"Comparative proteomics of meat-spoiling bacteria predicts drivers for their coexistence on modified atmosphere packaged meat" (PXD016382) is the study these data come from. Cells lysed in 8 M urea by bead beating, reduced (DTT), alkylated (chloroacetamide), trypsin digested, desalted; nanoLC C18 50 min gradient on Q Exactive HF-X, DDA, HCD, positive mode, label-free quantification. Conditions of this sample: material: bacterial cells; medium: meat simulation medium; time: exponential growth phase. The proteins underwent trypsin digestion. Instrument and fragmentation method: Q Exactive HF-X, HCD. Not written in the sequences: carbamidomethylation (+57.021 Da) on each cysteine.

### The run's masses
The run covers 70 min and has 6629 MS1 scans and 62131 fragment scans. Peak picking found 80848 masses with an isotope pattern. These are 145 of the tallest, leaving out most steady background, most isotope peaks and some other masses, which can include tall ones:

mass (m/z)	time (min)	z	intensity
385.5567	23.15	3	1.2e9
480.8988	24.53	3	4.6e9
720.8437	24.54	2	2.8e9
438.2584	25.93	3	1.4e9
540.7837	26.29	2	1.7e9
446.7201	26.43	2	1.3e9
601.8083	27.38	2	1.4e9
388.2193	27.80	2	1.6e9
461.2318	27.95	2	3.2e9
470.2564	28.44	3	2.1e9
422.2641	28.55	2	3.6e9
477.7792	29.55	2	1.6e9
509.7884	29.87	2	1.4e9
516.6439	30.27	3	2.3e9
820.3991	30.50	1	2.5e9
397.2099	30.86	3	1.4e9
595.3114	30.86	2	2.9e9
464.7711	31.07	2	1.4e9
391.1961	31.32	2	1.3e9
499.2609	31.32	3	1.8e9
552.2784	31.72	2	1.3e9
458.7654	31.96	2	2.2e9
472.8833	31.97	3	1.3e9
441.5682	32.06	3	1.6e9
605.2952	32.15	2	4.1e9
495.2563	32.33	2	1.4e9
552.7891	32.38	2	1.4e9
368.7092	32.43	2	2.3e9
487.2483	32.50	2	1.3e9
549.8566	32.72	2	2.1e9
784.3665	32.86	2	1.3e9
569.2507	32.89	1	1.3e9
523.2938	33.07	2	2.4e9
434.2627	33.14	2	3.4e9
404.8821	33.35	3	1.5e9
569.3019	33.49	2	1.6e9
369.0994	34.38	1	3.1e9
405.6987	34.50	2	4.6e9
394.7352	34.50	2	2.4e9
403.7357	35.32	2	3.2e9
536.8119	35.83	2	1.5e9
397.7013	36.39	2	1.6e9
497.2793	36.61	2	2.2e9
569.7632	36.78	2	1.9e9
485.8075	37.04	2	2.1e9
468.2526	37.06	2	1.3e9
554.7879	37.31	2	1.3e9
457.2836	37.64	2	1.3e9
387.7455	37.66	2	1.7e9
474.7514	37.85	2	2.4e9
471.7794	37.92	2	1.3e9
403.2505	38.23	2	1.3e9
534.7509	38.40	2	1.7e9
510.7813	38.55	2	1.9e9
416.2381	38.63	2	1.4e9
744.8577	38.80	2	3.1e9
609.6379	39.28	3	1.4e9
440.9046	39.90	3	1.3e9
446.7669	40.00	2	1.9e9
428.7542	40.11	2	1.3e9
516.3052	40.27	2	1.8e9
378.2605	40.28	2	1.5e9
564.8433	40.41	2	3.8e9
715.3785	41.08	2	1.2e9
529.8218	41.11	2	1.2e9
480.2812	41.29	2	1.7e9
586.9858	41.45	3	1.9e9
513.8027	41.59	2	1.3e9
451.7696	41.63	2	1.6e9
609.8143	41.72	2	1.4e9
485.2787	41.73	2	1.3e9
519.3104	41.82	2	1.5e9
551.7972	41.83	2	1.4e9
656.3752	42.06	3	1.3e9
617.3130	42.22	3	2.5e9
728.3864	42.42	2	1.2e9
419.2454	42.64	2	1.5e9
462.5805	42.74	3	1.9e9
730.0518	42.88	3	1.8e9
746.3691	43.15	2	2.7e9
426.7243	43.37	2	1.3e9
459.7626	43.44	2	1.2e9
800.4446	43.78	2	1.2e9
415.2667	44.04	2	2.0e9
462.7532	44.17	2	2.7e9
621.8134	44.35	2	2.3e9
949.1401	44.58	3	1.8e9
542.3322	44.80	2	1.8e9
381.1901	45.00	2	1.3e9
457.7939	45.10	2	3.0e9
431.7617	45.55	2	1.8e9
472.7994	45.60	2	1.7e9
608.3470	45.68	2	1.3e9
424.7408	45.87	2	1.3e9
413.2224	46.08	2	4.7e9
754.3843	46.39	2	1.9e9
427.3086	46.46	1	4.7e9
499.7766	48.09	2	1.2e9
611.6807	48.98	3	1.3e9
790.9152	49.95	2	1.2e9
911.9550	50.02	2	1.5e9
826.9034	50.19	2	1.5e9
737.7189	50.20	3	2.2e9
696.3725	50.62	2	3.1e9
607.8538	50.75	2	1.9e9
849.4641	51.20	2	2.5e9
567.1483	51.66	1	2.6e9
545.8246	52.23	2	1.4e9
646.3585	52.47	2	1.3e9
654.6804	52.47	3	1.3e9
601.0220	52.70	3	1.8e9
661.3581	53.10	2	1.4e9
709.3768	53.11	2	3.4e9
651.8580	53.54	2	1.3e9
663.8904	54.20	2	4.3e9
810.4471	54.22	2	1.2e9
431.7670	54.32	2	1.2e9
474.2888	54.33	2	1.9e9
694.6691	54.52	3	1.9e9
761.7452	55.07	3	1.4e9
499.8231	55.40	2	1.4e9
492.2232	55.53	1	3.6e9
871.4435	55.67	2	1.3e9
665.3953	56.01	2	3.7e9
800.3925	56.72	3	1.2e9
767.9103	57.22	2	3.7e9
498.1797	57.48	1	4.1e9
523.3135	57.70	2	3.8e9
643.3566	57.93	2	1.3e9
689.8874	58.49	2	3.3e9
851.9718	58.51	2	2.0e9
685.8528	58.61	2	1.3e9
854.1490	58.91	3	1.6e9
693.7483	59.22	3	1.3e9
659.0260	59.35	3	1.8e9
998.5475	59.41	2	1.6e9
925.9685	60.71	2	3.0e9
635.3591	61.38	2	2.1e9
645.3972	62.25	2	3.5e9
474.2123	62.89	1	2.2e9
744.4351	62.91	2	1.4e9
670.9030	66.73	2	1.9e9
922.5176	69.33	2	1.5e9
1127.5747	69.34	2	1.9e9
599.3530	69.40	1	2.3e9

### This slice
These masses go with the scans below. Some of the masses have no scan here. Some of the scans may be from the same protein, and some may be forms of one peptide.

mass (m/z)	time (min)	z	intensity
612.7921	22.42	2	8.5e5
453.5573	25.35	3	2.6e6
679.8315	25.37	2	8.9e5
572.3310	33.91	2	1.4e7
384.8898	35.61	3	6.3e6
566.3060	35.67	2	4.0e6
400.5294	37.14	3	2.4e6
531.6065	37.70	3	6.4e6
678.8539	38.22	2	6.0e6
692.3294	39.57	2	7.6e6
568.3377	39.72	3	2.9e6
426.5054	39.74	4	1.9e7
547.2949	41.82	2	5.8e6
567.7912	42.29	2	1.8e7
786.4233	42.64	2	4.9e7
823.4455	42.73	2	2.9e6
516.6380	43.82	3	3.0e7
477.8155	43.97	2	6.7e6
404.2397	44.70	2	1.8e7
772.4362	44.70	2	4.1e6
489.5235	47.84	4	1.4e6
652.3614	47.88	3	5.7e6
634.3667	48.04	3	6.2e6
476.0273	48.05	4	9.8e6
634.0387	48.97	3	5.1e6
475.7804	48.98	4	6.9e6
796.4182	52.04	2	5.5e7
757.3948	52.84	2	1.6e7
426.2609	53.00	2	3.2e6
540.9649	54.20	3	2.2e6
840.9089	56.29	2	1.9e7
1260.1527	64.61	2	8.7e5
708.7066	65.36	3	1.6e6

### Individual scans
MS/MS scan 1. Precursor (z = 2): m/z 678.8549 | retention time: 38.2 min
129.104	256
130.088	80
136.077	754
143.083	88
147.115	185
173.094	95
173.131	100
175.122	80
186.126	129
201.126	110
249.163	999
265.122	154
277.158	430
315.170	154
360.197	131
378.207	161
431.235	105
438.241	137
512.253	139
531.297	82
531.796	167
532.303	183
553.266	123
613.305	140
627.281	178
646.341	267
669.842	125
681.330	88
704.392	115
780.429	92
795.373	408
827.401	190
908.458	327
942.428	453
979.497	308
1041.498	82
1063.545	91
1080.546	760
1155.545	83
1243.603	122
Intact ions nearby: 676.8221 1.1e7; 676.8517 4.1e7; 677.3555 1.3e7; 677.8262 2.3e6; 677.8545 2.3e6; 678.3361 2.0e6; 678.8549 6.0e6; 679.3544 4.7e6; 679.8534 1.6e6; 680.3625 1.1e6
Proposed peptides: {"IYTALNQDYQK": "99%"}
Source protein: PBP1A family penicillin-binding protein (RAK27_15570, A0AAW9JZI9)
Fragment ions: 129.10 is y1-H2O | 130.09 is y1-NH3 | 136.08 is immonium Y | 147.12 is y1 | 173.09 is internal-TA | 249.16 is a2 | 265.12 is internal-YT | 277.16 is b2 | 360.20 is b3-H2O | 378.21 is b3 | 431.24 is b4-H2O | 438.24 is y3 | 553.27 is y4 | 613.31 is y10-H2O++ | 669.84 is parent-H2O++ | 681.33 is y5 | 795.37 is y6 | 908.46 is y7 | 979.50 is y8 | 1080.55 is y9 | 1243.60 is y10
Apparently also in the isolation window: LSNVDSIDYSSR (2+), giving 175.12 is y1 | 201.13 is b2 | 315.17 is b3 | 512.25 is y4 | 627.28 is y5 | 827.40 is y7 | 942.43 is y8 | 1041.50 is y9 | 1155.55 is y10

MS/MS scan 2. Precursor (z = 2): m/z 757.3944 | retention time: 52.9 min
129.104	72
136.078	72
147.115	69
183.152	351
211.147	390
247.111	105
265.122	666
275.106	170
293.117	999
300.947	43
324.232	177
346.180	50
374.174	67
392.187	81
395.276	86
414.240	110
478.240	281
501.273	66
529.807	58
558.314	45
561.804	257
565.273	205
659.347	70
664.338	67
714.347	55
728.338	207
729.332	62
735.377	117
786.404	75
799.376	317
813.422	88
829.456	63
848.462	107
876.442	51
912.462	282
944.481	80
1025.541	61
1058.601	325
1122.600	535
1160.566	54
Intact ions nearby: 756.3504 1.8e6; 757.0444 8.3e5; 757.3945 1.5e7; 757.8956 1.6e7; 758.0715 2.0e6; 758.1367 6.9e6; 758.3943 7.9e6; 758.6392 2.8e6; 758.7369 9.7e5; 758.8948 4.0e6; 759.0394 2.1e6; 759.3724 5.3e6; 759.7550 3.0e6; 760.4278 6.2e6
Proposed peptides: {"EYVPLLAYSPSM(ox)K": "99%"}
Source protein: Phosphopentomutase (deoB, A0AAW9JTJ2)
Fragment ions: 129.10 is y1-H2O | 136.08 is immonium Y | 147.12 is y1 | 183.15 is internal-PL-CO | 211.15 is internal-PL | 265.12 is a2 | 275.11 is b2-H2O | 293.12 is b2 | 324.23 is internal-PLL | 374.17 is b3-H2O | 392.19 is b3 | 414.24 is y4-CH4SO | 478.24 is y4 | 501.27 is y5-CH4SO | 529.81 is y10-CH4SO++ | 561.80 is y10++ | 565.27 is y5 | 664.34 is y6-CH4SO | 728.34 is y6 | 735.38 is y7-CH4SO | 799.38 is y7 | 848.46 is y8-CH4SO | 912.46 is y8 | 1025.54 is y9 | 1058.60 is y10-CH4SO | 1122.60 is y10

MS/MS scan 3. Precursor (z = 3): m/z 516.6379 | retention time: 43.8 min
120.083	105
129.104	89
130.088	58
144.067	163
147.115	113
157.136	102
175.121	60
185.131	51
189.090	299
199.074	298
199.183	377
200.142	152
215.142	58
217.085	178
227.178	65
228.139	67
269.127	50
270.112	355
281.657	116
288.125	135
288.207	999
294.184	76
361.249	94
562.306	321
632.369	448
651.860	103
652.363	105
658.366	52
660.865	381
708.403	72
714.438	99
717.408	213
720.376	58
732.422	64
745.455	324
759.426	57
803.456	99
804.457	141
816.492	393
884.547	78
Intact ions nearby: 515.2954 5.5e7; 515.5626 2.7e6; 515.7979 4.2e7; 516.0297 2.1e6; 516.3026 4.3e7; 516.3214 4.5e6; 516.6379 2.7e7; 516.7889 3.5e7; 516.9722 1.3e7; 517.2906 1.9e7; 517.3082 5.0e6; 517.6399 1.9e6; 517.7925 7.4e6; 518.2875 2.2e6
Proposed peptides: {"IIARPYLGTPGNFK isolated at M+1": "99%"}
Source protein: Phosphopentomutase (deoB, A0AAW9JTJ2)
Fragment ions: 120.08 is immonium F | 129.10 is y1-H2O | 130.09 is y1-NH3 | 147.12 is y1 | 199.18 is a2 | 227.18 is b2 | 269.13 is internal-PGN | 281.66 is y5++ | 294.18 is y2 | 562.31 is y5 | 651.86 is y12-H2O++ | 652.36 is y12-H2O++ isotope | 660.87 is y12++ | 708.40 is y13-H2O++ | 714.44 is b6 | 717.41 is y13++ | 720.38 is y7 | 884.55 is b8

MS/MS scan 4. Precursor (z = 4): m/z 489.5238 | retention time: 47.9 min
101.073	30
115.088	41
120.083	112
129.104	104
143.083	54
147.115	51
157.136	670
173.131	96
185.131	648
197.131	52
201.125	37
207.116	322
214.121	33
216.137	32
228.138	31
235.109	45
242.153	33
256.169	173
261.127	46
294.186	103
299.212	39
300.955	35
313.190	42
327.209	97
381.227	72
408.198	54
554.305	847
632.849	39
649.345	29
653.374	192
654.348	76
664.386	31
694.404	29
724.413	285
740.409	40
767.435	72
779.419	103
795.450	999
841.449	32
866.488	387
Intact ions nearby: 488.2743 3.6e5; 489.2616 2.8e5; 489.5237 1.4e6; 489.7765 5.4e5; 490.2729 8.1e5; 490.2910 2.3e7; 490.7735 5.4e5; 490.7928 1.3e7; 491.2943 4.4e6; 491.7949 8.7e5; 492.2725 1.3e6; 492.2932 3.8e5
Proposed peptides: {"SFGAISKPGETILCLPHK": "90%"}
Source protein: NusG domain II-containing protein (RAK27_12670, A0AAW9K5M6)
Fragment ions: 120.08 is immonium F | 129.10 is y1-H2O | 147.12 is y1 | 207.12 is a2 | 235.11 is b2 | 381.23 is y3 | 632.85 is y11++ | 654.35 is y5 | 740.41 is y13++ | 767.44 is y6 | 779.42 is b15-NH3++
Apparently also in the isolation window: LAAAVPYFK (2+), giving 185.13 is b2 | 256.17 is b3 | 294.19 is y2 | 327.21 is b4 | 554.31 is y4 | 653.37 is y5 | 724.41 is y6 | 795.45 is y7 | 866.49 is y8

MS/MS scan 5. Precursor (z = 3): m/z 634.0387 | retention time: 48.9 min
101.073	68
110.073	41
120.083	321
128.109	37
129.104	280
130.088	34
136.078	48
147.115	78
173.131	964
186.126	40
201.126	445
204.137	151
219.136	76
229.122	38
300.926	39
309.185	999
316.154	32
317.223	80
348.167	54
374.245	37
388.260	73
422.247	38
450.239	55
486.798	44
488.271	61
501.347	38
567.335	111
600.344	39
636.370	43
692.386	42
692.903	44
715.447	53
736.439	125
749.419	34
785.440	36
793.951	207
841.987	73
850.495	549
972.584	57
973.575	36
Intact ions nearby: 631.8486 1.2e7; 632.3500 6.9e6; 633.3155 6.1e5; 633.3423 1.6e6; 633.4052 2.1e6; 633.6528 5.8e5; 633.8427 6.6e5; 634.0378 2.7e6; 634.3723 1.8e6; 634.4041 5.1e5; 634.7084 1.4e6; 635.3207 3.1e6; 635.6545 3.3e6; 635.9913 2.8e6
Proposed peptides: {"TVLDSLKENGKDVIAIGK": "99%"}
Source protein: Phosphopentomutase (deoB, A0AAW9JTJ2)
Fragment ions: 129.10 is y1-H2O | 130.09 is y1-NH3 | 147.12 is y1 | 173.13 is a2 | 186.13 is y2-H2O | 201.13 is b2 | 204.14 is y2 | 229.12 is internal-LD | 316.15 is internal-LDS | 317.22 is y3 | 388.26 is y4 | 501.35 is y5 | 567.34 is y16+++ | 715.45 is y7 | 736.44 is y14++ | 785.44 is y15-NH3++ | 793.95 is y15++ | 841.99 is y16-NH3++ | 850.50 is y16++

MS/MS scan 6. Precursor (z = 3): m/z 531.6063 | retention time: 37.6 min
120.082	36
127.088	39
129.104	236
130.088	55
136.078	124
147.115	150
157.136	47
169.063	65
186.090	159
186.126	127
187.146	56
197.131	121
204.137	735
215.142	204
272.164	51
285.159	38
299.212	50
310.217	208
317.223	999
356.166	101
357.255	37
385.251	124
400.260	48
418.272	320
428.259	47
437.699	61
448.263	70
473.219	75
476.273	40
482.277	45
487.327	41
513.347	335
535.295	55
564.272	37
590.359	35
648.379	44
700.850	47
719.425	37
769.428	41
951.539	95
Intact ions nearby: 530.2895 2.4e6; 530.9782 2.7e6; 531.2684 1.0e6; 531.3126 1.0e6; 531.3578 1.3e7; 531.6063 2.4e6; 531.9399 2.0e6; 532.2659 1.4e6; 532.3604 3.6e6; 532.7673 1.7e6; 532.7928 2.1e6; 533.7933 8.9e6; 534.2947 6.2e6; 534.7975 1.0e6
Proposed peptides: {"TSNRHDYALSPFGK": "99%"}
Source protein: Phosphopentomutase (deoB, A0AAW9JTJ2)
Fragment ions: 120.08 is immonium F | 129.10 is y1-H2O | 130.09 is y1-NH3 | 136.08 is immonium Y | 147.12 is y1 | 186.13 is y2-H2O | 204.14 is y2 | 272.16 is internal-ALS | 356.17 is b6++ | 437.70 is b7++ | 448.26 is y4 | 473.22 is b8++ | 535.30 is y5 | 564.27 is b10-H2O++ | 648.38 is y6 | 719.43 is y7

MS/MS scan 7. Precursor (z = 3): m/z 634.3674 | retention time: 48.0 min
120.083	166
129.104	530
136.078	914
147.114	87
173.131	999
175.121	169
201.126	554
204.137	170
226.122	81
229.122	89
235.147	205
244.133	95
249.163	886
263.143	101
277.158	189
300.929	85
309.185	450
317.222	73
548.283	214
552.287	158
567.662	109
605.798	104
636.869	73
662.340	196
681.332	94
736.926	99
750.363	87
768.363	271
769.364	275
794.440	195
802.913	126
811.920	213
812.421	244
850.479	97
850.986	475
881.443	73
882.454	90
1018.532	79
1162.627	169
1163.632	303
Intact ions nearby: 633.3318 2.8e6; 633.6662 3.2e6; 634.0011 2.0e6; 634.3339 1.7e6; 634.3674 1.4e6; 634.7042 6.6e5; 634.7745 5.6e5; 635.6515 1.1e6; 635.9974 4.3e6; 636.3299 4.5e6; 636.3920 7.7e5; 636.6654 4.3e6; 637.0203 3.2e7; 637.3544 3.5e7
Against scan 5, this peptide measures about 0.99 Da heavier. Recurring here: that scan's b2, y1, y2 and y3. Moved by the same mass, divided by the ion's charge: that scan's y14++ to 736.93, y15++ to 794.44, y16++ to 850.99, y16+++ to 567.66.
Proposed peptides: {"TVLDSLKEN(deam)GKDVIAIGK": "70%"}
Source protein: Phosphopentomutase (deoB, A0AAW9JTJ2), if the peptide is right
Fragment ions: 129.10 is y1-H2O | 147.11 is y1 | 173.13 is a2 | 201.13 is b2 | 204.14 is y2 | 317.22 is y3 | 567.66 is y16+++ | 636.87 is y12++ | 736.93 is y14++ | 794.44 is y15++ | 850.99 is y16++

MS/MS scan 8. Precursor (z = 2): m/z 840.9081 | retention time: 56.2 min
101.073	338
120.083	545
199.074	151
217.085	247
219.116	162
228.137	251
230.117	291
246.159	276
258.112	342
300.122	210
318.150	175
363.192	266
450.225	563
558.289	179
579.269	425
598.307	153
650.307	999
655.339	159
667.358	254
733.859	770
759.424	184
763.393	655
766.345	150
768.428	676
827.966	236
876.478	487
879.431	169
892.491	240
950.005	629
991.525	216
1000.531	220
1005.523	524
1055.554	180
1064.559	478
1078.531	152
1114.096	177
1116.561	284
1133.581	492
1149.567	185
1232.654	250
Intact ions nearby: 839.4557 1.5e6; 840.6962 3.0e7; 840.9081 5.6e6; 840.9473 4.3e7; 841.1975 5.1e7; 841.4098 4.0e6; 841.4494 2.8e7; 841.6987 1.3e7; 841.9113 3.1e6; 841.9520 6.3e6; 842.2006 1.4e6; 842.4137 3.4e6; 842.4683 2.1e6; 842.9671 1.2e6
Proposed peptides: {"DVPGYAQAIEEFDAR": "90%"}
Source protein: Phosphopentomutase (deoB, A0AAW9JTJ2)
Fragment ions: 101.07 is immonium Q | 120.08 is immonium F | 246.16 is y2 | 733.86 is y13++ | 766.35 is y6 | 879.43 is y7 | 1078.53 is y9 | 1149.57 is y10

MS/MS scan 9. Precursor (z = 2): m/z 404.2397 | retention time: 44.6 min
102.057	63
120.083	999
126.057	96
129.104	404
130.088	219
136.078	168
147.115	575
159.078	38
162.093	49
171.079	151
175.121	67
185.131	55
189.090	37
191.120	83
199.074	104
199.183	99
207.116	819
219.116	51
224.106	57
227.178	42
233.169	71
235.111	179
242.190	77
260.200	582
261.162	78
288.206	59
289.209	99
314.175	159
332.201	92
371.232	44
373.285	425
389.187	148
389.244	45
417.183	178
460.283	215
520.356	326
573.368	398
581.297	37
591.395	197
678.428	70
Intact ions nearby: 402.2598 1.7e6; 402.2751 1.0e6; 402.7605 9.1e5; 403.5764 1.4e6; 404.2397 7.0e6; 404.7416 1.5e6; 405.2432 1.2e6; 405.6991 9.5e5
Proposed peptides: {"SFLAELK": "65%", "SFIAEIK": "30%"}
Source protein: Phosphopentomutase (deoB, A0AAW9JTJ2)
Fragment ions, taking the likeliest candidate: 102.06 is immonium E | 120.08 is immonium F | 129.10 is y1-H2O | 130.09 is y1-NH3 | 147.12 is y1 | 185.13 is internal-LA | 207.12 is a2 | 233.17 is internal-FL-CO | 235.11 is b2 | 242.19 is y2-H2O | 260.20 is y2 | 261.16 is internal-FL | 314.18 is internal-LAE | 332.20 is internal-FLA | 371.23 is y3-H2O | 389.24 is y3 | 460.28 is y4 | 573.37 is y5

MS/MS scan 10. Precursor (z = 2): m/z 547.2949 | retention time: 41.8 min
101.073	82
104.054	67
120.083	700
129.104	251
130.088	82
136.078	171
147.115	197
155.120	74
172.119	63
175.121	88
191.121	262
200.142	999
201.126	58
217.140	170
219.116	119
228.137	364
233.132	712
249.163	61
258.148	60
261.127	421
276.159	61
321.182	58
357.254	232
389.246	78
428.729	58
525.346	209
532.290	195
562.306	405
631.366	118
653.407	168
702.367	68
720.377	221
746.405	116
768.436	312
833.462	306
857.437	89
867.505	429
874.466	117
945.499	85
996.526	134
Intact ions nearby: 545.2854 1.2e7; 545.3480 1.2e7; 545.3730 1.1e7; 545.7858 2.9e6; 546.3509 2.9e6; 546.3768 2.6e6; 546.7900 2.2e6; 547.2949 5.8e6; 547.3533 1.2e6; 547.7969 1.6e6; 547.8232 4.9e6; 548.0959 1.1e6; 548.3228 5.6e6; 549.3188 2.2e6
Proposed peptides: {"PYLGTPGNFK": "99%"}
Source protein: Phosphopentomutase (deoB, A0AAW9JTJ2)
Fragment ions: 120.08 is immonium F | 129.10 is y1-H2O | 130.09 is y1-NH3 | 136.08 is immonium Y | 147.12 is y1 | 233.13 is a2 | 261.13 is b2 | 562.31 is y5 | 702.37 is y7-H2O | 720.38 is y7 | 833.46 is y8 | 996.53 is y9

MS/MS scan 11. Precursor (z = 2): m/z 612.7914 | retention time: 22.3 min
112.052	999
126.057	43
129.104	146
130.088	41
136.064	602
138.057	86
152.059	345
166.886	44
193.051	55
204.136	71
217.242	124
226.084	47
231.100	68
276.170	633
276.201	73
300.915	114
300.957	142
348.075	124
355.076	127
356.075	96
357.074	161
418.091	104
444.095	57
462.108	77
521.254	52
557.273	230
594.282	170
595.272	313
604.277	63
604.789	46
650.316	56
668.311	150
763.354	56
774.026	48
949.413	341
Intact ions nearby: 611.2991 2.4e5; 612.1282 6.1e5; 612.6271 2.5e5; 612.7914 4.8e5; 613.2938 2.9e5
Proposed peptides: not identified

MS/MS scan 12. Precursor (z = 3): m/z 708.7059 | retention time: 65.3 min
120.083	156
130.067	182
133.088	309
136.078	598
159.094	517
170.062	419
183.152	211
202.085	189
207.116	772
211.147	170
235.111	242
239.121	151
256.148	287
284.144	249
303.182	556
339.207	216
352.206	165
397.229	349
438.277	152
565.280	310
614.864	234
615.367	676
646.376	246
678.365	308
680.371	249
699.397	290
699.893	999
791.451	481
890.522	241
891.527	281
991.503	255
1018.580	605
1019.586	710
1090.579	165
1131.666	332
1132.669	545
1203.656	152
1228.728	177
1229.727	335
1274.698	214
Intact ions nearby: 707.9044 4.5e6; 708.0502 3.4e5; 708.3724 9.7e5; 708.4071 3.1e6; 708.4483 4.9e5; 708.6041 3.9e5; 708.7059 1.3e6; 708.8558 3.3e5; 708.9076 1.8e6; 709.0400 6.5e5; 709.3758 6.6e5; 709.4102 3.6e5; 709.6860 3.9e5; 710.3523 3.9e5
Proposed peptides: no reliable match

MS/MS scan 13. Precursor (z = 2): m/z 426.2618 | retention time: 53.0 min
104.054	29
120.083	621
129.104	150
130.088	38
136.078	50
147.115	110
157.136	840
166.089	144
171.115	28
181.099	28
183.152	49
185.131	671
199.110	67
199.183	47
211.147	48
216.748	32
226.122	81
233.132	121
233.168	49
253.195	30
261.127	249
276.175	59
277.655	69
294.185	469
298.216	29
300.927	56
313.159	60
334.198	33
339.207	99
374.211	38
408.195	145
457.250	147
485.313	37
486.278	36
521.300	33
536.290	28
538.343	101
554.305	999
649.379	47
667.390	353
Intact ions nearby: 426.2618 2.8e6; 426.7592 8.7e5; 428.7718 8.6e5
Proposed peptides: {"ALIPYFK": "98%"}
Source protein: NusG domain II-containing protein (RAK27_12670, A0AAW9K5M6)
Fragment ions: 120.08 is immonium F | 129.10 is y1-H2O | 130.09 is y1-NH3 | 136.08 is immonium Y | 147.12 is y1 | 157.14 is a2 | 183.15 is internal-IP-CO | 185.13 is b2 | 211.15 is internal-IP | 233.13 is internal-PY-CO | 261.13 is internal-PY | 276.18 is y2-H2O | 277.66 is y4++ | 294.19 is y2 | 298.22 is b3 | 334.20 is y5++ | 374.21 is internal-IPY | 408.20 is internal-PYF | 457.25 is y3 | 536.29 is y4-H2O | 554.31 is y4 | 667.39 is y5

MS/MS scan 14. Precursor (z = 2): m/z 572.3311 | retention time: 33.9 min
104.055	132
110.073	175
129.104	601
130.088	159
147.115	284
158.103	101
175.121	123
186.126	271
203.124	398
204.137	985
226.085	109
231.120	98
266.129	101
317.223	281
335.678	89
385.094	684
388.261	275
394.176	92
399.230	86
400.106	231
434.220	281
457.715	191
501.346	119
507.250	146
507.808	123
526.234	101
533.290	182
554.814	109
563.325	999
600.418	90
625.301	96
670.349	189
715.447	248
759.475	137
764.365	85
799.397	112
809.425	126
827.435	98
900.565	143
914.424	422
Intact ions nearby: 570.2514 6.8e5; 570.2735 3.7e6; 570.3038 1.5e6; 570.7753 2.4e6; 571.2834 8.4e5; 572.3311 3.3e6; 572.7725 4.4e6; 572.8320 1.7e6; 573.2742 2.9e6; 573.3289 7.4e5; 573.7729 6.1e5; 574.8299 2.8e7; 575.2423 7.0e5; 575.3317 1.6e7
Compared with scan 5, the neutral mass is about 756.45 Da lighter. The peaks in common include scan 5's y1, y2, y3, y4, y5 and y7.
Proposed peptides: {"ENGKDVIAIGK": "99%"}
Source protein: Phosphopentomutase (deoB, A0AAW9JTJ2)
Fragment ions: 129.10 is y1-H2O | 130.09 is y1-NH3 | 147.12 is y1 | 186.13 is y2-H2O | 204.14 is y2 | 226.09 is b2-H2O | 317.22 is y3 | 388.26 is y4 | 399.23 is internal-DVIA | 501.35 is y5 | 507.81 is y10++ | 526.23 is b5-H2O | 563.33 is parent-H2O++ | 600.42 is y6 | 625.30 is b6-H2O | 715.45 is y7 | 809.43 is b8-H2O | 827.44 is b8 | 900.57 is y9

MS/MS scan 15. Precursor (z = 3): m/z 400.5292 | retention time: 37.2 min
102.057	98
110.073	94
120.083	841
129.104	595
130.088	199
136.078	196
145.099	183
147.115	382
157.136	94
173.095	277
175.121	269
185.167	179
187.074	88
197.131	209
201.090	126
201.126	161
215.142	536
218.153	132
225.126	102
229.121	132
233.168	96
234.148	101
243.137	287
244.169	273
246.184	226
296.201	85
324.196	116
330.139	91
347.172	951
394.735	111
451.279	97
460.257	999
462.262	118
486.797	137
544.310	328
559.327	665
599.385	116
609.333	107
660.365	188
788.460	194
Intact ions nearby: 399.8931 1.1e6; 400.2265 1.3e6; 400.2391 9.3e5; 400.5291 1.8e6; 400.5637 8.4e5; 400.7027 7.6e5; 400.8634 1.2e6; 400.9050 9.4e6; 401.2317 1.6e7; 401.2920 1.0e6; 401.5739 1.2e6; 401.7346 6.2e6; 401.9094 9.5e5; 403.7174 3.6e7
Proposed peptides: {"FYEHGGFDVK isolated at M+1": "50%"}
Source protein: PBP1A family penicillin-binding protein (RAK27_15570, A0AAW9JZI9), if the peptide is right
Fragment ions: 110.07 is immonium H | 120.08 is immonium F | 130.09 is y1-NH3 | 136.08 is immonium Y | 147.12 is y1 | 246.18 is y2

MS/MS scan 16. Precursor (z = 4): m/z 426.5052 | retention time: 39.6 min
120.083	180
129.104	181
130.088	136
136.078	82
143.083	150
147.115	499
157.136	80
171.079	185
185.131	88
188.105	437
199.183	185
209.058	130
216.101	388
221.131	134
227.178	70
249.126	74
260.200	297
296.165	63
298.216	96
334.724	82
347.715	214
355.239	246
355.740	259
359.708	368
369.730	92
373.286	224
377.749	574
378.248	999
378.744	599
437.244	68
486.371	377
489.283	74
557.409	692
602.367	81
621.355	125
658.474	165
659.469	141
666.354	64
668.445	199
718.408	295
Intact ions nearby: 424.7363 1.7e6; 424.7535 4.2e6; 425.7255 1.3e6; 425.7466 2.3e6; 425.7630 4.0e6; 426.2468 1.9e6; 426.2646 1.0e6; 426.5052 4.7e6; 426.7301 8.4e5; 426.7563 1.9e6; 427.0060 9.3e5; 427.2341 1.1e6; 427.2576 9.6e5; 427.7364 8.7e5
Proposed peptides: {"IIARPYLGTPGNFKR": "90%"}
Source protein: Phosphopentomutase (deoB, A0AAW9JTJ2)
Fragment ions: 120.08 is immonium F | 136.08 is immonium Y | 199.18 is a2 | 227.18 is b2 | 298.22 is b3 | 359.71 is y6++ | 621.36 is y5 | 718.41 is y6

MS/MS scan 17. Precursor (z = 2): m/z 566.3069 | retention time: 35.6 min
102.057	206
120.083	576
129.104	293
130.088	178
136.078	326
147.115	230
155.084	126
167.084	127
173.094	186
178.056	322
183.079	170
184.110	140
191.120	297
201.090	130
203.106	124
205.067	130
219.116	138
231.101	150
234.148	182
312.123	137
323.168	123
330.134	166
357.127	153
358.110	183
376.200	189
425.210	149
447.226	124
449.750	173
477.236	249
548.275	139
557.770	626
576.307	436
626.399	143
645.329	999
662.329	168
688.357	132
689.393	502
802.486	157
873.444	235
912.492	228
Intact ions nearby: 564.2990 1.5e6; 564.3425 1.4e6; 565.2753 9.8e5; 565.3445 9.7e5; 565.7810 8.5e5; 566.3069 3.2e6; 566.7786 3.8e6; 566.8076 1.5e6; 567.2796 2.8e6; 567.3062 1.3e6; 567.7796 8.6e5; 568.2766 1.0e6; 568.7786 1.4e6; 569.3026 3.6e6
Proposed peptides: {"TEVFAHRGSK": "60%"}
Source protein: Glycerophosphodiester phosphodiesterase (MX635_10750, A0AAW8RAT2), if the peptide is right
Fragment ions: 102.06 is immonium E | 120.08 is immonium F | 129.10 is y1-H2O | 130.09 is y1-NH3 | 147.12 is y1 | 203.11 is a2 | 231.10 is b2 | 234.15 is y2 | 477.24 is b4 | 548.28 is b5

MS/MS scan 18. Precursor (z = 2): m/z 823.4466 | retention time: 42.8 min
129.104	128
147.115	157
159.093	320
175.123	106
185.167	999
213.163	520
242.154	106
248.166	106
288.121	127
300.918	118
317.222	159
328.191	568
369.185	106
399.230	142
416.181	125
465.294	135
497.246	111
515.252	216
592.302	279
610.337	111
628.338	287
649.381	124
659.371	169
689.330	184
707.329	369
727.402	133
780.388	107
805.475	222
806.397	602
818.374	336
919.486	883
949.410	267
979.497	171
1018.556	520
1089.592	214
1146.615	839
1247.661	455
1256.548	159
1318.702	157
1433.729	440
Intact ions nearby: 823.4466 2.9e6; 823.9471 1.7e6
Proposed peptides: {"IVDATGAVIVDNTETK": "99%"}
Source protein: PBP1A family penicillin-binding protein (RAK27_15570, A0AAW9JZI9)
Fragment ions: 129.10 is y1-H2O | 147.12 is y1 | 185.17 is a2 | 213.16 is b2 | 248.17 is y2 | 288.12 is internal-DAT | 328.19 is b3 | 399.23 is b4 | 592.30 is y5 | 628.34 is b7 | 707.33 is y6 | 727.40 is b8 | 806.40 is y7 | 919.49 is y8 | 1018.56 is y9 | 1089.59 is y10 | 1146.62 is y11 | 1247.66 is y12 | 1318.70 is y13 | 1433.73 is y14

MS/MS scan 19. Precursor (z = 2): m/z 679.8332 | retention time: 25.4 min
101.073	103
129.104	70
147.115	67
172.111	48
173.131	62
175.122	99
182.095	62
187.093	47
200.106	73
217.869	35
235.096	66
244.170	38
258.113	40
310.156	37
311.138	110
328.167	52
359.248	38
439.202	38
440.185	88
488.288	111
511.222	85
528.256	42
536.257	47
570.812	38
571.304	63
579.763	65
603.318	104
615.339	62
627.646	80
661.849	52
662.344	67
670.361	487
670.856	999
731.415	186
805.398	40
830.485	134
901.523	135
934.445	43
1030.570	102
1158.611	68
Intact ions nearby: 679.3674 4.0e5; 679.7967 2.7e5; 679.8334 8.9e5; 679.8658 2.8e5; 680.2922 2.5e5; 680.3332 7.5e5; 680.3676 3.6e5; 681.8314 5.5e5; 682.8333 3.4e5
Proposed peptides: {"SISHEACEAQVK": "90%"}
Source protein: M20/M25/M40 family metallo-hydrolase (RAK27_08120, A0AAW9K5U7)
Fragment ions: 101.07 is immonium Q | 129.10 is y1-H2O | 147.12 is y1 | 173.13 is a2 | 536.26 is y9++ | 579.76 is y10++ | 805.40 is y7 | 934.45 is y8
Apparently also in the isolation window: QAQEAVKDEAIR (2+), giving 175.12 is y1 | 200.11 is b2 | 328.17 is b3 | 359.25 is y3 | 488.29 is y4 | 603.32 is y5 | 731.42 is y6 | 830.49 is y7 | 901.52 is y8 | 1030.57 is y9

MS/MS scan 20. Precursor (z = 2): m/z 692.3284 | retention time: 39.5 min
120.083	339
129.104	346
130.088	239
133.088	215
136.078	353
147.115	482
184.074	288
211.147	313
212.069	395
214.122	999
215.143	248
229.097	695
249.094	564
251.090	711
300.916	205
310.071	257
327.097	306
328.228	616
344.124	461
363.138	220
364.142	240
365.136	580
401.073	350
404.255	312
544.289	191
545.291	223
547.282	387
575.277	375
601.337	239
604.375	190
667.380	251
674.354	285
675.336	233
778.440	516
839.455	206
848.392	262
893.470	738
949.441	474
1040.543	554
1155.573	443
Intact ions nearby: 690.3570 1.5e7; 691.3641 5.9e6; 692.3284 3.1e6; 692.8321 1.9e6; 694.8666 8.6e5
Proposed peptides: {"NNDFDSSSISAVK": "90%"}
Source protein: PTS system mannose/fructose/sorbose family transporter subunit IID (RAK27_00260, A0AAW9JL25)
Fragment ions: 120.08 is immonium F | 129.10 is y1-H2O | 130.09 is y1-NH3 | 147.12 is y1 | 212.07 is b2-NH3 | 229.10 is b2 | 327.10 is b3-NH3 | 344.12 is b3 | 404.26 is y4 | 604.38 is y6 | 778.44 is y8 | 893.47 is y9 | 1040.54 is y10 | 1155.57 is y11

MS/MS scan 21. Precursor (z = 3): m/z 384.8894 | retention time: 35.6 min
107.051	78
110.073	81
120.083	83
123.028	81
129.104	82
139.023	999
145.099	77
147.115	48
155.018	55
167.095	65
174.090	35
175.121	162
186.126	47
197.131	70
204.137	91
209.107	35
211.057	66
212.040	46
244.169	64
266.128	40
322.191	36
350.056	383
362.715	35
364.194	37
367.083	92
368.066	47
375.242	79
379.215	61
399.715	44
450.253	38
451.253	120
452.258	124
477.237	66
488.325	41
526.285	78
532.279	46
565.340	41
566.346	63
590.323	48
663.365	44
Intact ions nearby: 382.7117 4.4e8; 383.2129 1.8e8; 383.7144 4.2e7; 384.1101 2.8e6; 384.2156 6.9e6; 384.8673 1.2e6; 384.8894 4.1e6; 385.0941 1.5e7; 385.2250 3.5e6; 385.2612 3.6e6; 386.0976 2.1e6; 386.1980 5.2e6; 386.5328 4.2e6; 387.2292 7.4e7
Proposed peptides: {"QLIAHISADGK": "90%"}
Source protein: NusG domain II-containing protein (RAK27_12670, A0AAW9K5M6)
Fragment ions: 110.07 is immonium H | 129.10 is y1-H2O | 147.12 is y1 | 186.13 is y2-H2O | 204.14 is y2 | 364.19 is y7++ | 379.22 is parent-NH3+++ | 399.72 is y8++ | 477.24 is y5 | 590.32 is y6

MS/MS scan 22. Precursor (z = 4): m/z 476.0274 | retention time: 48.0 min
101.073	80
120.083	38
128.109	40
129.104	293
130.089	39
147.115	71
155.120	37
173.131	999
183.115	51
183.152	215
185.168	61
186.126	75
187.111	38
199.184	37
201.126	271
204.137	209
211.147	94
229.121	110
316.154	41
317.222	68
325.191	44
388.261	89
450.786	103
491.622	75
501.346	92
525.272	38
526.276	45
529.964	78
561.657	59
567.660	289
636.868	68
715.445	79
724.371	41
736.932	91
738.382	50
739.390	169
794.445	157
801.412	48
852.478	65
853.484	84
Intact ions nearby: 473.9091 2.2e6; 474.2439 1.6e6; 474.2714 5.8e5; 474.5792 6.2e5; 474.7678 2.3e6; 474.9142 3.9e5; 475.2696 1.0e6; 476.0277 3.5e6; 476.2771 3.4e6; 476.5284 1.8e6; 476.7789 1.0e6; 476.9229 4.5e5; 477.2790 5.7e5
Relative to scan 5, the neutral mass is about 0.99 Da heavier. Recurring here: scan 5's b2, y1, y2, y3, y4, y5 and y7. Moved by the same mass, divided by the ion's charge: that scan's y14++ to 736.93, y15++ to 794.45, y16+++ to 567.66.
Proposed peptides: {"TVLDSLKEN(deam)GKDVIAIGK": "95%"}
Source protein: Phosphopentomutase (deoB, A0AAW9JTJ2)
Fragment ions: 129.10 is y1-H2O | 130.09 is y1-NH3 | 147.12 is y1 | 173.13 is a2 | 183.12 is b2-H2O | 186.13 is y2-H2O | 187.11 is y2-NH3 | 201.13 is b2 | 204.14 is y2 | 229.12 is internal-LD | 316.15 is internal-LDS | 317.22 is y3 | 388.26 is y4 | 450.79 is y9++ | 491.62 is y14+++ | 501.35 is y5 | 529.96 is y15+++ | 567.66 is y16+++ | 636.87 is y12++ | 715.45 is y7 | 736.93 is y14++ | 794.45 is y15++

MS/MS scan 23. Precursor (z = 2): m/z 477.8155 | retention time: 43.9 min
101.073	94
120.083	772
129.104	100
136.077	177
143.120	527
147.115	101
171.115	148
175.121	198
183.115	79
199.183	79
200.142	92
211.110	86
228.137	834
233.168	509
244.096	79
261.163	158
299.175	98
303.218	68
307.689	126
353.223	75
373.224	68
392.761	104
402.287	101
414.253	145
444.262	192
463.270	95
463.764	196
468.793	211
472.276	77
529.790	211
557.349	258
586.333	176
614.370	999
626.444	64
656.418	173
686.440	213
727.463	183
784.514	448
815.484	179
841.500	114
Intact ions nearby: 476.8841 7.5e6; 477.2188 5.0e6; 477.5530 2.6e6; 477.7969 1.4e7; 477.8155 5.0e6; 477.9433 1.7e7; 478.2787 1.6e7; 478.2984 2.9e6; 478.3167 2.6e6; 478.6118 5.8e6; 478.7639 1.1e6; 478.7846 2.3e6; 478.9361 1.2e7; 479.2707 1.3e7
Proposed peptides: {"GLGTIRPLK": "90%"}
Source protein: Phosphopentomutase (deoB, A0AAW9JTJ2)
Fragment ions: 129.10 is y1-H2O | 143.12 is a2 | 147.12 is y1 | 171.12 is b2 | 200.14 is a3 | 228.14 is b3 | 392.76 is y7++ | 626.44 is y5 | 784.51 is y7

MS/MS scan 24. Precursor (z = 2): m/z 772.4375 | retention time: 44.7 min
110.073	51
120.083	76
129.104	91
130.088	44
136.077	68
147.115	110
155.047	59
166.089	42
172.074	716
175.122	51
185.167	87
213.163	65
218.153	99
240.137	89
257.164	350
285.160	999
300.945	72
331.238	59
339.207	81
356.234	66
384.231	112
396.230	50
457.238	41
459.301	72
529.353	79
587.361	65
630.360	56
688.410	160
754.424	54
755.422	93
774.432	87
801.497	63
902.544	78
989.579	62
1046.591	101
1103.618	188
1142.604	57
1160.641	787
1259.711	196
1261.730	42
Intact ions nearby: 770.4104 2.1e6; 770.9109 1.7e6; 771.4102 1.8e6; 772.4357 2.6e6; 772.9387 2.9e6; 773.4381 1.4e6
Proposed peptides: {"GNIVGGGSTLTQQLAK": "99%"}
Source protein: PBP1A family penicillin-binding protein (RAK27_15570, A0AAW9JZI9)
Fragment ions: 129.10 is y1-H2O | 130.09 is y1-NH3 | 147.12 is y1 | 155.05 is b2-NH3 | 172.07 is b2 | 185.17 is internal-IV-CO | 213.16 is internal-IV | 218.15 is y2 | 257.16 is a3 | 285.16 is b3 | 331.24 is y3 | 356.23 is a4 | 384.23 is b4 | 459.30 is y4 | 587.36 is y5 | 630.36 is y13++ | 688.41 is y6 | 801.50 is y7 | 902.54 is y8 | 989.58 is y9 | 1046.59 is y10 | 1103.62 is y11 | 1160.64 is y12 | 1259.71 is y13

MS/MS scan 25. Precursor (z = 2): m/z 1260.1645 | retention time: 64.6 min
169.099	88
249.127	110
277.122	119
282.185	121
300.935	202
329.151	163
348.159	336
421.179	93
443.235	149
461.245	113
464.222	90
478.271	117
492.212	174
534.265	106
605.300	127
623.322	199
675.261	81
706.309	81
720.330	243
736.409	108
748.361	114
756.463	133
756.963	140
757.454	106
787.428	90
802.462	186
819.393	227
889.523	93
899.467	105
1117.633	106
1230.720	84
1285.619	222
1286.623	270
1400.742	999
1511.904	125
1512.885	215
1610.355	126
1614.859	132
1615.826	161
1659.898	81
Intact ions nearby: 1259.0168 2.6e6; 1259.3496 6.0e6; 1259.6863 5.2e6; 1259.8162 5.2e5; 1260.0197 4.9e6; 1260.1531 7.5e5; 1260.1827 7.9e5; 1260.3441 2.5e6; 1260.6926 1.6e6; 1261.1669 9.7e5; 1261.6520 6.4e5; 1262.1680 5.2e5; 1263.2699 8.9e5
Proposed peptides: no reliable match

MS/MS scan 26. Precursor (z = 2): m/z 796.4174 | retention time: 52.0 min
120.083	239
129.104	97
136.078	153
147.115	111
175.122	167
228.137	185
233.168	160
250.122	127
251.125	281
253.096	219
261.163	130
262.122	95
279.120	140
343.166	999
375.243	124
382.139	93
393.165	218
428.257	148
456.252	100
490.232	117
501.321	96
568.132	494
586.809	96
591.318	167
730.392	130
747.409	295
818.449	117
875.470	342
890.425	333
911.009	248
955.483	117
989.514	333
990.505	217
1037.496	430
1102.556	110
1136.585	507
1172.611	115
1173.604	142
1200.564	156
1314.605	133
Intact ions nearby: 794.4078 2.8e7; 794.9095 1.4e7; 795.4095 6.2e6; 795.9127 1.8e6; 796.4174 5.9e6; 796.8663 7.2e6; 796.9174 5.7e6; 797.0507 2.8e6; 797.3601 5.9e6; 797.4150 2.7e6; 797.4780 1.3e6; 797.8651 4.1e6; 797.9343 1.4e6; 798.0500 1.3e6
Proposed peptides: {"INDIFNGAGVTDSIR": "99%"}
Source protein: Phosphopentomutase (deoB, A0AAW9JTJ2)
Fragment ions: 120.08 is immonium F | 175.12 is y1 | 228.14 is b2 | 233.17 is internal-IF-CO | 261.16 is internal-IF | 262.12 is internal-FN | 343.17 is b3 | 375.24 is y3 | 428.26 is a4 | 456.25 is b4 | 591.32 is y5 | 747.41 is y7 | 818.45 is y8 | 875.47 is y9 | 989.51 is y10 | 1136.59 is y11 | 1200.56 is b12-NH3
Apparently also in the isolation window: MFNYFCNDVQVR (2+), giving 279.12 is b2 | 393.17 is b3 | 501.32 is y4 | 730.39 is y6 | 890.43 is y7 | 1037.50 is y8 | 1314.61 is y10

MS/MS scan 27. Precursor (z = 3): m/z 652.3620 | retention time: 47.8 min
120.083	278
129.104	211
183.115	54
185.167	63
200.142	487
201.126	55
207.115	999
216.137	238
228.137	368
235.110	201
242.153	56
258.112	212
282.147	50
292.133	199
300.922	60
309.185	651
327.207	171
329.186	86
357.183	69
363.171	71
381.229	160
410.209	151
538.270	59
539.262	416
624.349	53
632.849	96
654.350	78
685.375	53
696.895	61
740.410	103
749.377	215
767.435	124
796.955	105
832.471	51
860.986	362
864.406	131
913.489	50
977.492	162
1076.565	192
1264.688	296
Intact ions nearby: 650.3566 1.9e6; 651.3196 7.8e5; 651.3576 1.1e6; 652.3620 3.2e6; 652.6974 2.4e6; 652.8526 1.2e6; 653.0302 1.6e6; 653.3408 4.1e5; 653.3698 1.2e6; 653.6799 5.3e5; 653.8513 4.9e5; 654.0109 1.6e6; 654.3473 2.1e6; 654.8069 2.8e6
Same neutral mass as scan 4, at another charge and at about the same time. Recurring here: that scan's b2, y3, y5, y6, y11++ and y13++.
Proposed peptides: {"SFGAISKPGETILCLPHK": "99%"}
Source protein: NusG domain II-containing protein (RAK27_12670, A0AAW9K5M6)
Fragment ions: 120.08 is immonium F | 129.10 is y1-H2O | 183.12 is internal-IS-H2O | 201.13 is internal-IS | 207.12 is a2 | 216.14 is internal-SK | 235.11 is b2 | 242.15 is internal-GAI | 292.13 is b3 | 329.19 is internal-GAIS | 363.17 is b4 | 381.23 is y3 | 632.85 is y11++ | 654.35 is y5 | 696.90 is y12++ | 740.41 is y13++ | 767.44 is y6 | 796.96 is y14++ | 832.47 is y15++ | 860.99 is y16++ | 1264.69 is y11
Apparently also in the isolation window: NIVIDPVM(ox)VCK (2+), giving 228.14 is b2 | 327.21 is b3 | 749.38 is y6 | 864.41 is y7 | 977.49 is y8 | 1076.57 is y9

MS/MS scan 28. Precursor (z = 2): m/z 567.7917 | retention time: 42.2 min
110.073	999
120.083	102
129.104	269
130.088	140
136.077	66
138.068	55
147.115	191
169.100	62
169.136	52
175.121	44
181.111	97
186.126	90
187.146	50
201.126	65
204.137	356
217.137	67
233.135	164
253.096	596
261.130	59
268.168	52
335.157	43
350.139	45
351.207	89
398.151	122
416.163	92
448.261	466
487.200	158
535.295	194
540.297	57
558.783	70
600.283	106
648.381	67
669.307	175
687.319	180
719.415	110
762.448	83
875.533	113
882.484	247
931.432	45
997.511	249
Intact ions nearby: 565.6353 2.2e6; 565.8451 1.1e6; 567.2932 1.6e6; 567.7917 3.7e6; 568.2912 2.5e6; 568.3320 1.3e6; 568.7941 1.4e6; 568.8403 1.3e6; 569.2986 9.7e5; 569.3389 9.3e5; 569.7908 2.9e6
Against scan 6, this peptide measures about 458.23 Da lighter. Recurring here: scan 6's y1, y2, y4, y5, y6 and y7.
Proposed peptides: {"HDYALSPFGK": "99%"}
Source protein: Phosphopentomutase (deoB, A0AAW9JTJ2)
Fragment ions: 110.07 is immonium H | 120.08 is immonium F | 129.10 is y1-H2O | 130.09 is y1-NH3 | 136.08 is immonium Y | 147.12 is y1 | 186.13 is y2-H2O | 201.13 is internal-LS | 204.14 is y2 | 253.10 is b2 | 335.16 is b6-H2O++ | 350.14 is internal-DYA | 351.21 is y3 | 398.15 is b3-H2O | 416.16 is b3 | 448.26 is y4 | 487.20 is b4 | 535.30 is y5 | 558.78 is parent-H2O++ | 600.28 is b5 | 648.38 is y6 | 669.31 is b6-H2O | 687.32 is b6 | 719.42 is y7 | 882.48 is y8 | 997.51 is y9

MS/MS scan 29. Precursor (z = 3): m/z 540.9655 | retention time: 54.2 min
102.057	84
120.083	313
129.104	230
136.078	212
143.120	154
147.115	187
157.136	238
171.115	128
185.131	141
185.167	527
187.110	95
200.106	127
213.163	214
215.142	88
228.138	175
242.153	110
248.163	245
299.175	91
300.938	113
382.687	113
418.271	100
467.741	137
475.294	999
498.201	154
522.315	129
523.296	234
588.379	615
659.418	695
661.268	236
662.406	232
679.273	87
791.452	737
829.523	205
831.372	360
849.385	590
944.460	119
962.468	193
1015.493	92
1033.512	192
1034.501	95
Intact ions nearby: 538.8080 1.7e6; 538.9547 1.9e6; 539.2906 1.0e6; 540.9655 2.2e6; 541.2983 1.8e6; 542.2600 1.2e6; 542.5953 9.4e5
Proposed peptides: {"EDDRYLGLALGGLTK": "99%"}
Source protein: PBP1A family penicillin-binding protein (RAK27_15570, A0AAW9JZI9)
Fragment ions: 102.06 is a1 | 129.10 is y1-H2O | 136.08 is immonium Y | 143.12 is internal-LG-CO | 147.12 is y1 | 157.14 is internal-LA-CO | 171.12 is internal-LG | 185.13 is internal-LA | 215.14 is internal-LT | 228.14 is internal-LGG | 242.15 is internal-GLA | 248.16 is y2 | 299.18 is internal-ALGG | 418.27 is y4 | 475.29 is y5 | 498.20 is b4-H2O | 588.38 is y6 | 659.42 is y7 | 661.27 is b5-H2O | 679.27 is b5 | 829.52 is y9 | 831.37 is b7-H2O | 849.39 is b7 | 944.46 is b8-H2O | 962.47 is b8 | 1015.49 is b9-H2O | 1033.51 is b9

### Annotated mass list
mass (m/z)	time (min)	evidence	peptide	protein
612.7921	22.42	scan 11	no label	-
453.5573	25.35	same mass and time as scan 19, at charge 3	SISHEACEAQVK	M20/M25/M40 family metallo-hydrolase (A0AAW9K5U7)
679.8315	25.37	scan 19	SISHEACEAQVK	M20/M25/M40 family metallo-hydrolase (A0AAW9K5U7)
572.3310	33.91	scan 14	ENGKDVIAIGK	deoB
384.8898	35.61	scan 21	QLIAHISADGK	NusG domain II-containing protein (A0AAW9K5M6)
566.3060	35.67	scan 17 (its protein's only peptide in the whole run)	TEVFAHRGSK (uncertain)	Glycerophosphodiester phosphodiesterase (A0AAW8RAT2), if the peptide is right (rests on one peptide)
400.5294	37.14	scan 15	FYEHGGFDVK isolated at M+1 (only a guess)	PBP1A family penicillin-binding protein (A0AAW9JZI9), if the peptide is right
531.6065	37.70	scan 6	TSNRHDYALSPFGK	deoB
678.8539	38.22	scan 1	IYTALNQDYQK	PBP1A family penicillin-binding protein (A0AAW9JZI9)
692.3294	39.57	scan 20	NNDFDSSSISAVK	PTS system mannose/fructose/sorbose family transporter subunit IID (A0AAW9JL25)
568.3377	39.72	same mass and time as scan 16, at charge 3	IIARPYLGTPGNFKR	deoB
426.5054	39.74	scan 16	IIARPYLGTPGNFKR	deoB
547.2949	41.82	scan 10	PYLGTPGNFK	deoB
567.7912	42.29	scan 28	HDYALSPFGK	deoB
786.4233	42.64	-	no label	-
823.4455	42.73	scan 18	IVDATGAVIVDNTETK	PBP1A family penicillin-binding protein (A0AAW9JZI9)
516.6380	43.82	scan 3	IIARPYLGTPGNFK isolated at M+1	deoB
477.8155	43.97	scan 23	GLGTIRPLK	deoB
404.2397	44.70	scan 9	SFLAELK (I or L uncertain)	deoB
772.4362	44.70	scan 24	GNIVGGGSTLTQQLAK	PBP1A family penicillin-binding protein (A0AAW9JZI9)
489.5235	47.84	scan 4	SFGAISKPGETILCLPHK	NusG domain II-containing protein (A0AAW9K5M6)
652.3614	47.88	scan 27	SFGAISKPGETILCLPHK	NusG domain II-containing protein (A0AAW9K5M6)
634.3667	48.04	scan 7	TVLDSLKEN(deam)GKDVIAIGK (uncertain)	deoB, if the peptide is right
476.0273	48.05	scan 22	TVLDSLKEN(deam)GKDVIAIGK	deoB
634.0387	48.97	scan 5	TVLDSLKENGKDVIAIGK	deoB
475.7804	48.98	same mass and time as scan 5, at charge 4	TVLDSLKENGKDVIAIGK	deoB
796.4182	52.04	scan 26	INDIFNGAGVTDSIR	deoB
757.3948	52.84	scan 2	EYVPLLAYSPSM(ox)K	deoB
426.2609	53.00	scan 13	ALIPYFK	NusG domain II-containing protein (A0AAW9K5M6)
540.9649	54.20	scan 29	EDDRYLGLALGGLTK	PBP1A family penicillin-binding protein (A0AAW9JZI9)
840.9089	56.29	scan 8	DVPGYAQAIEEFDAR	deoB
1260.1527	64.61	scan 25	no label	-
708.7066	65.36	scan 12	no label	-

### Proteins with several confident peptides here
- Scans 1, 18, 24 and 29: 4 peptides of PBP1A family penicillin-binding protein (RAK27_15570, A0AAW9JZI9). These scans cover residues 145-160, 324-334, 482-496 and 525-540 of its 708 residues. Scan 15 may belong here too.
- Scans 2, 3, 5, 6, 8, 9, 10, 14, 16, 22, 23, 26 and 28: 12 peptides of Phosphopentomutase (deoB, A0AAW9JTJ2). These scans cover residues 50-58, 190-251, 290-304, 338-350 and 381-387 of its 387 residues. Scan 7 may belong here too.
- Scans 4, 13, 21 and 27: 3 peptides of NusG domain II-containing protein (RAK27_12670, A0AAW9K5M6). These scans cover residues 7-13, 54-64 and 114-131 of its 160 residues.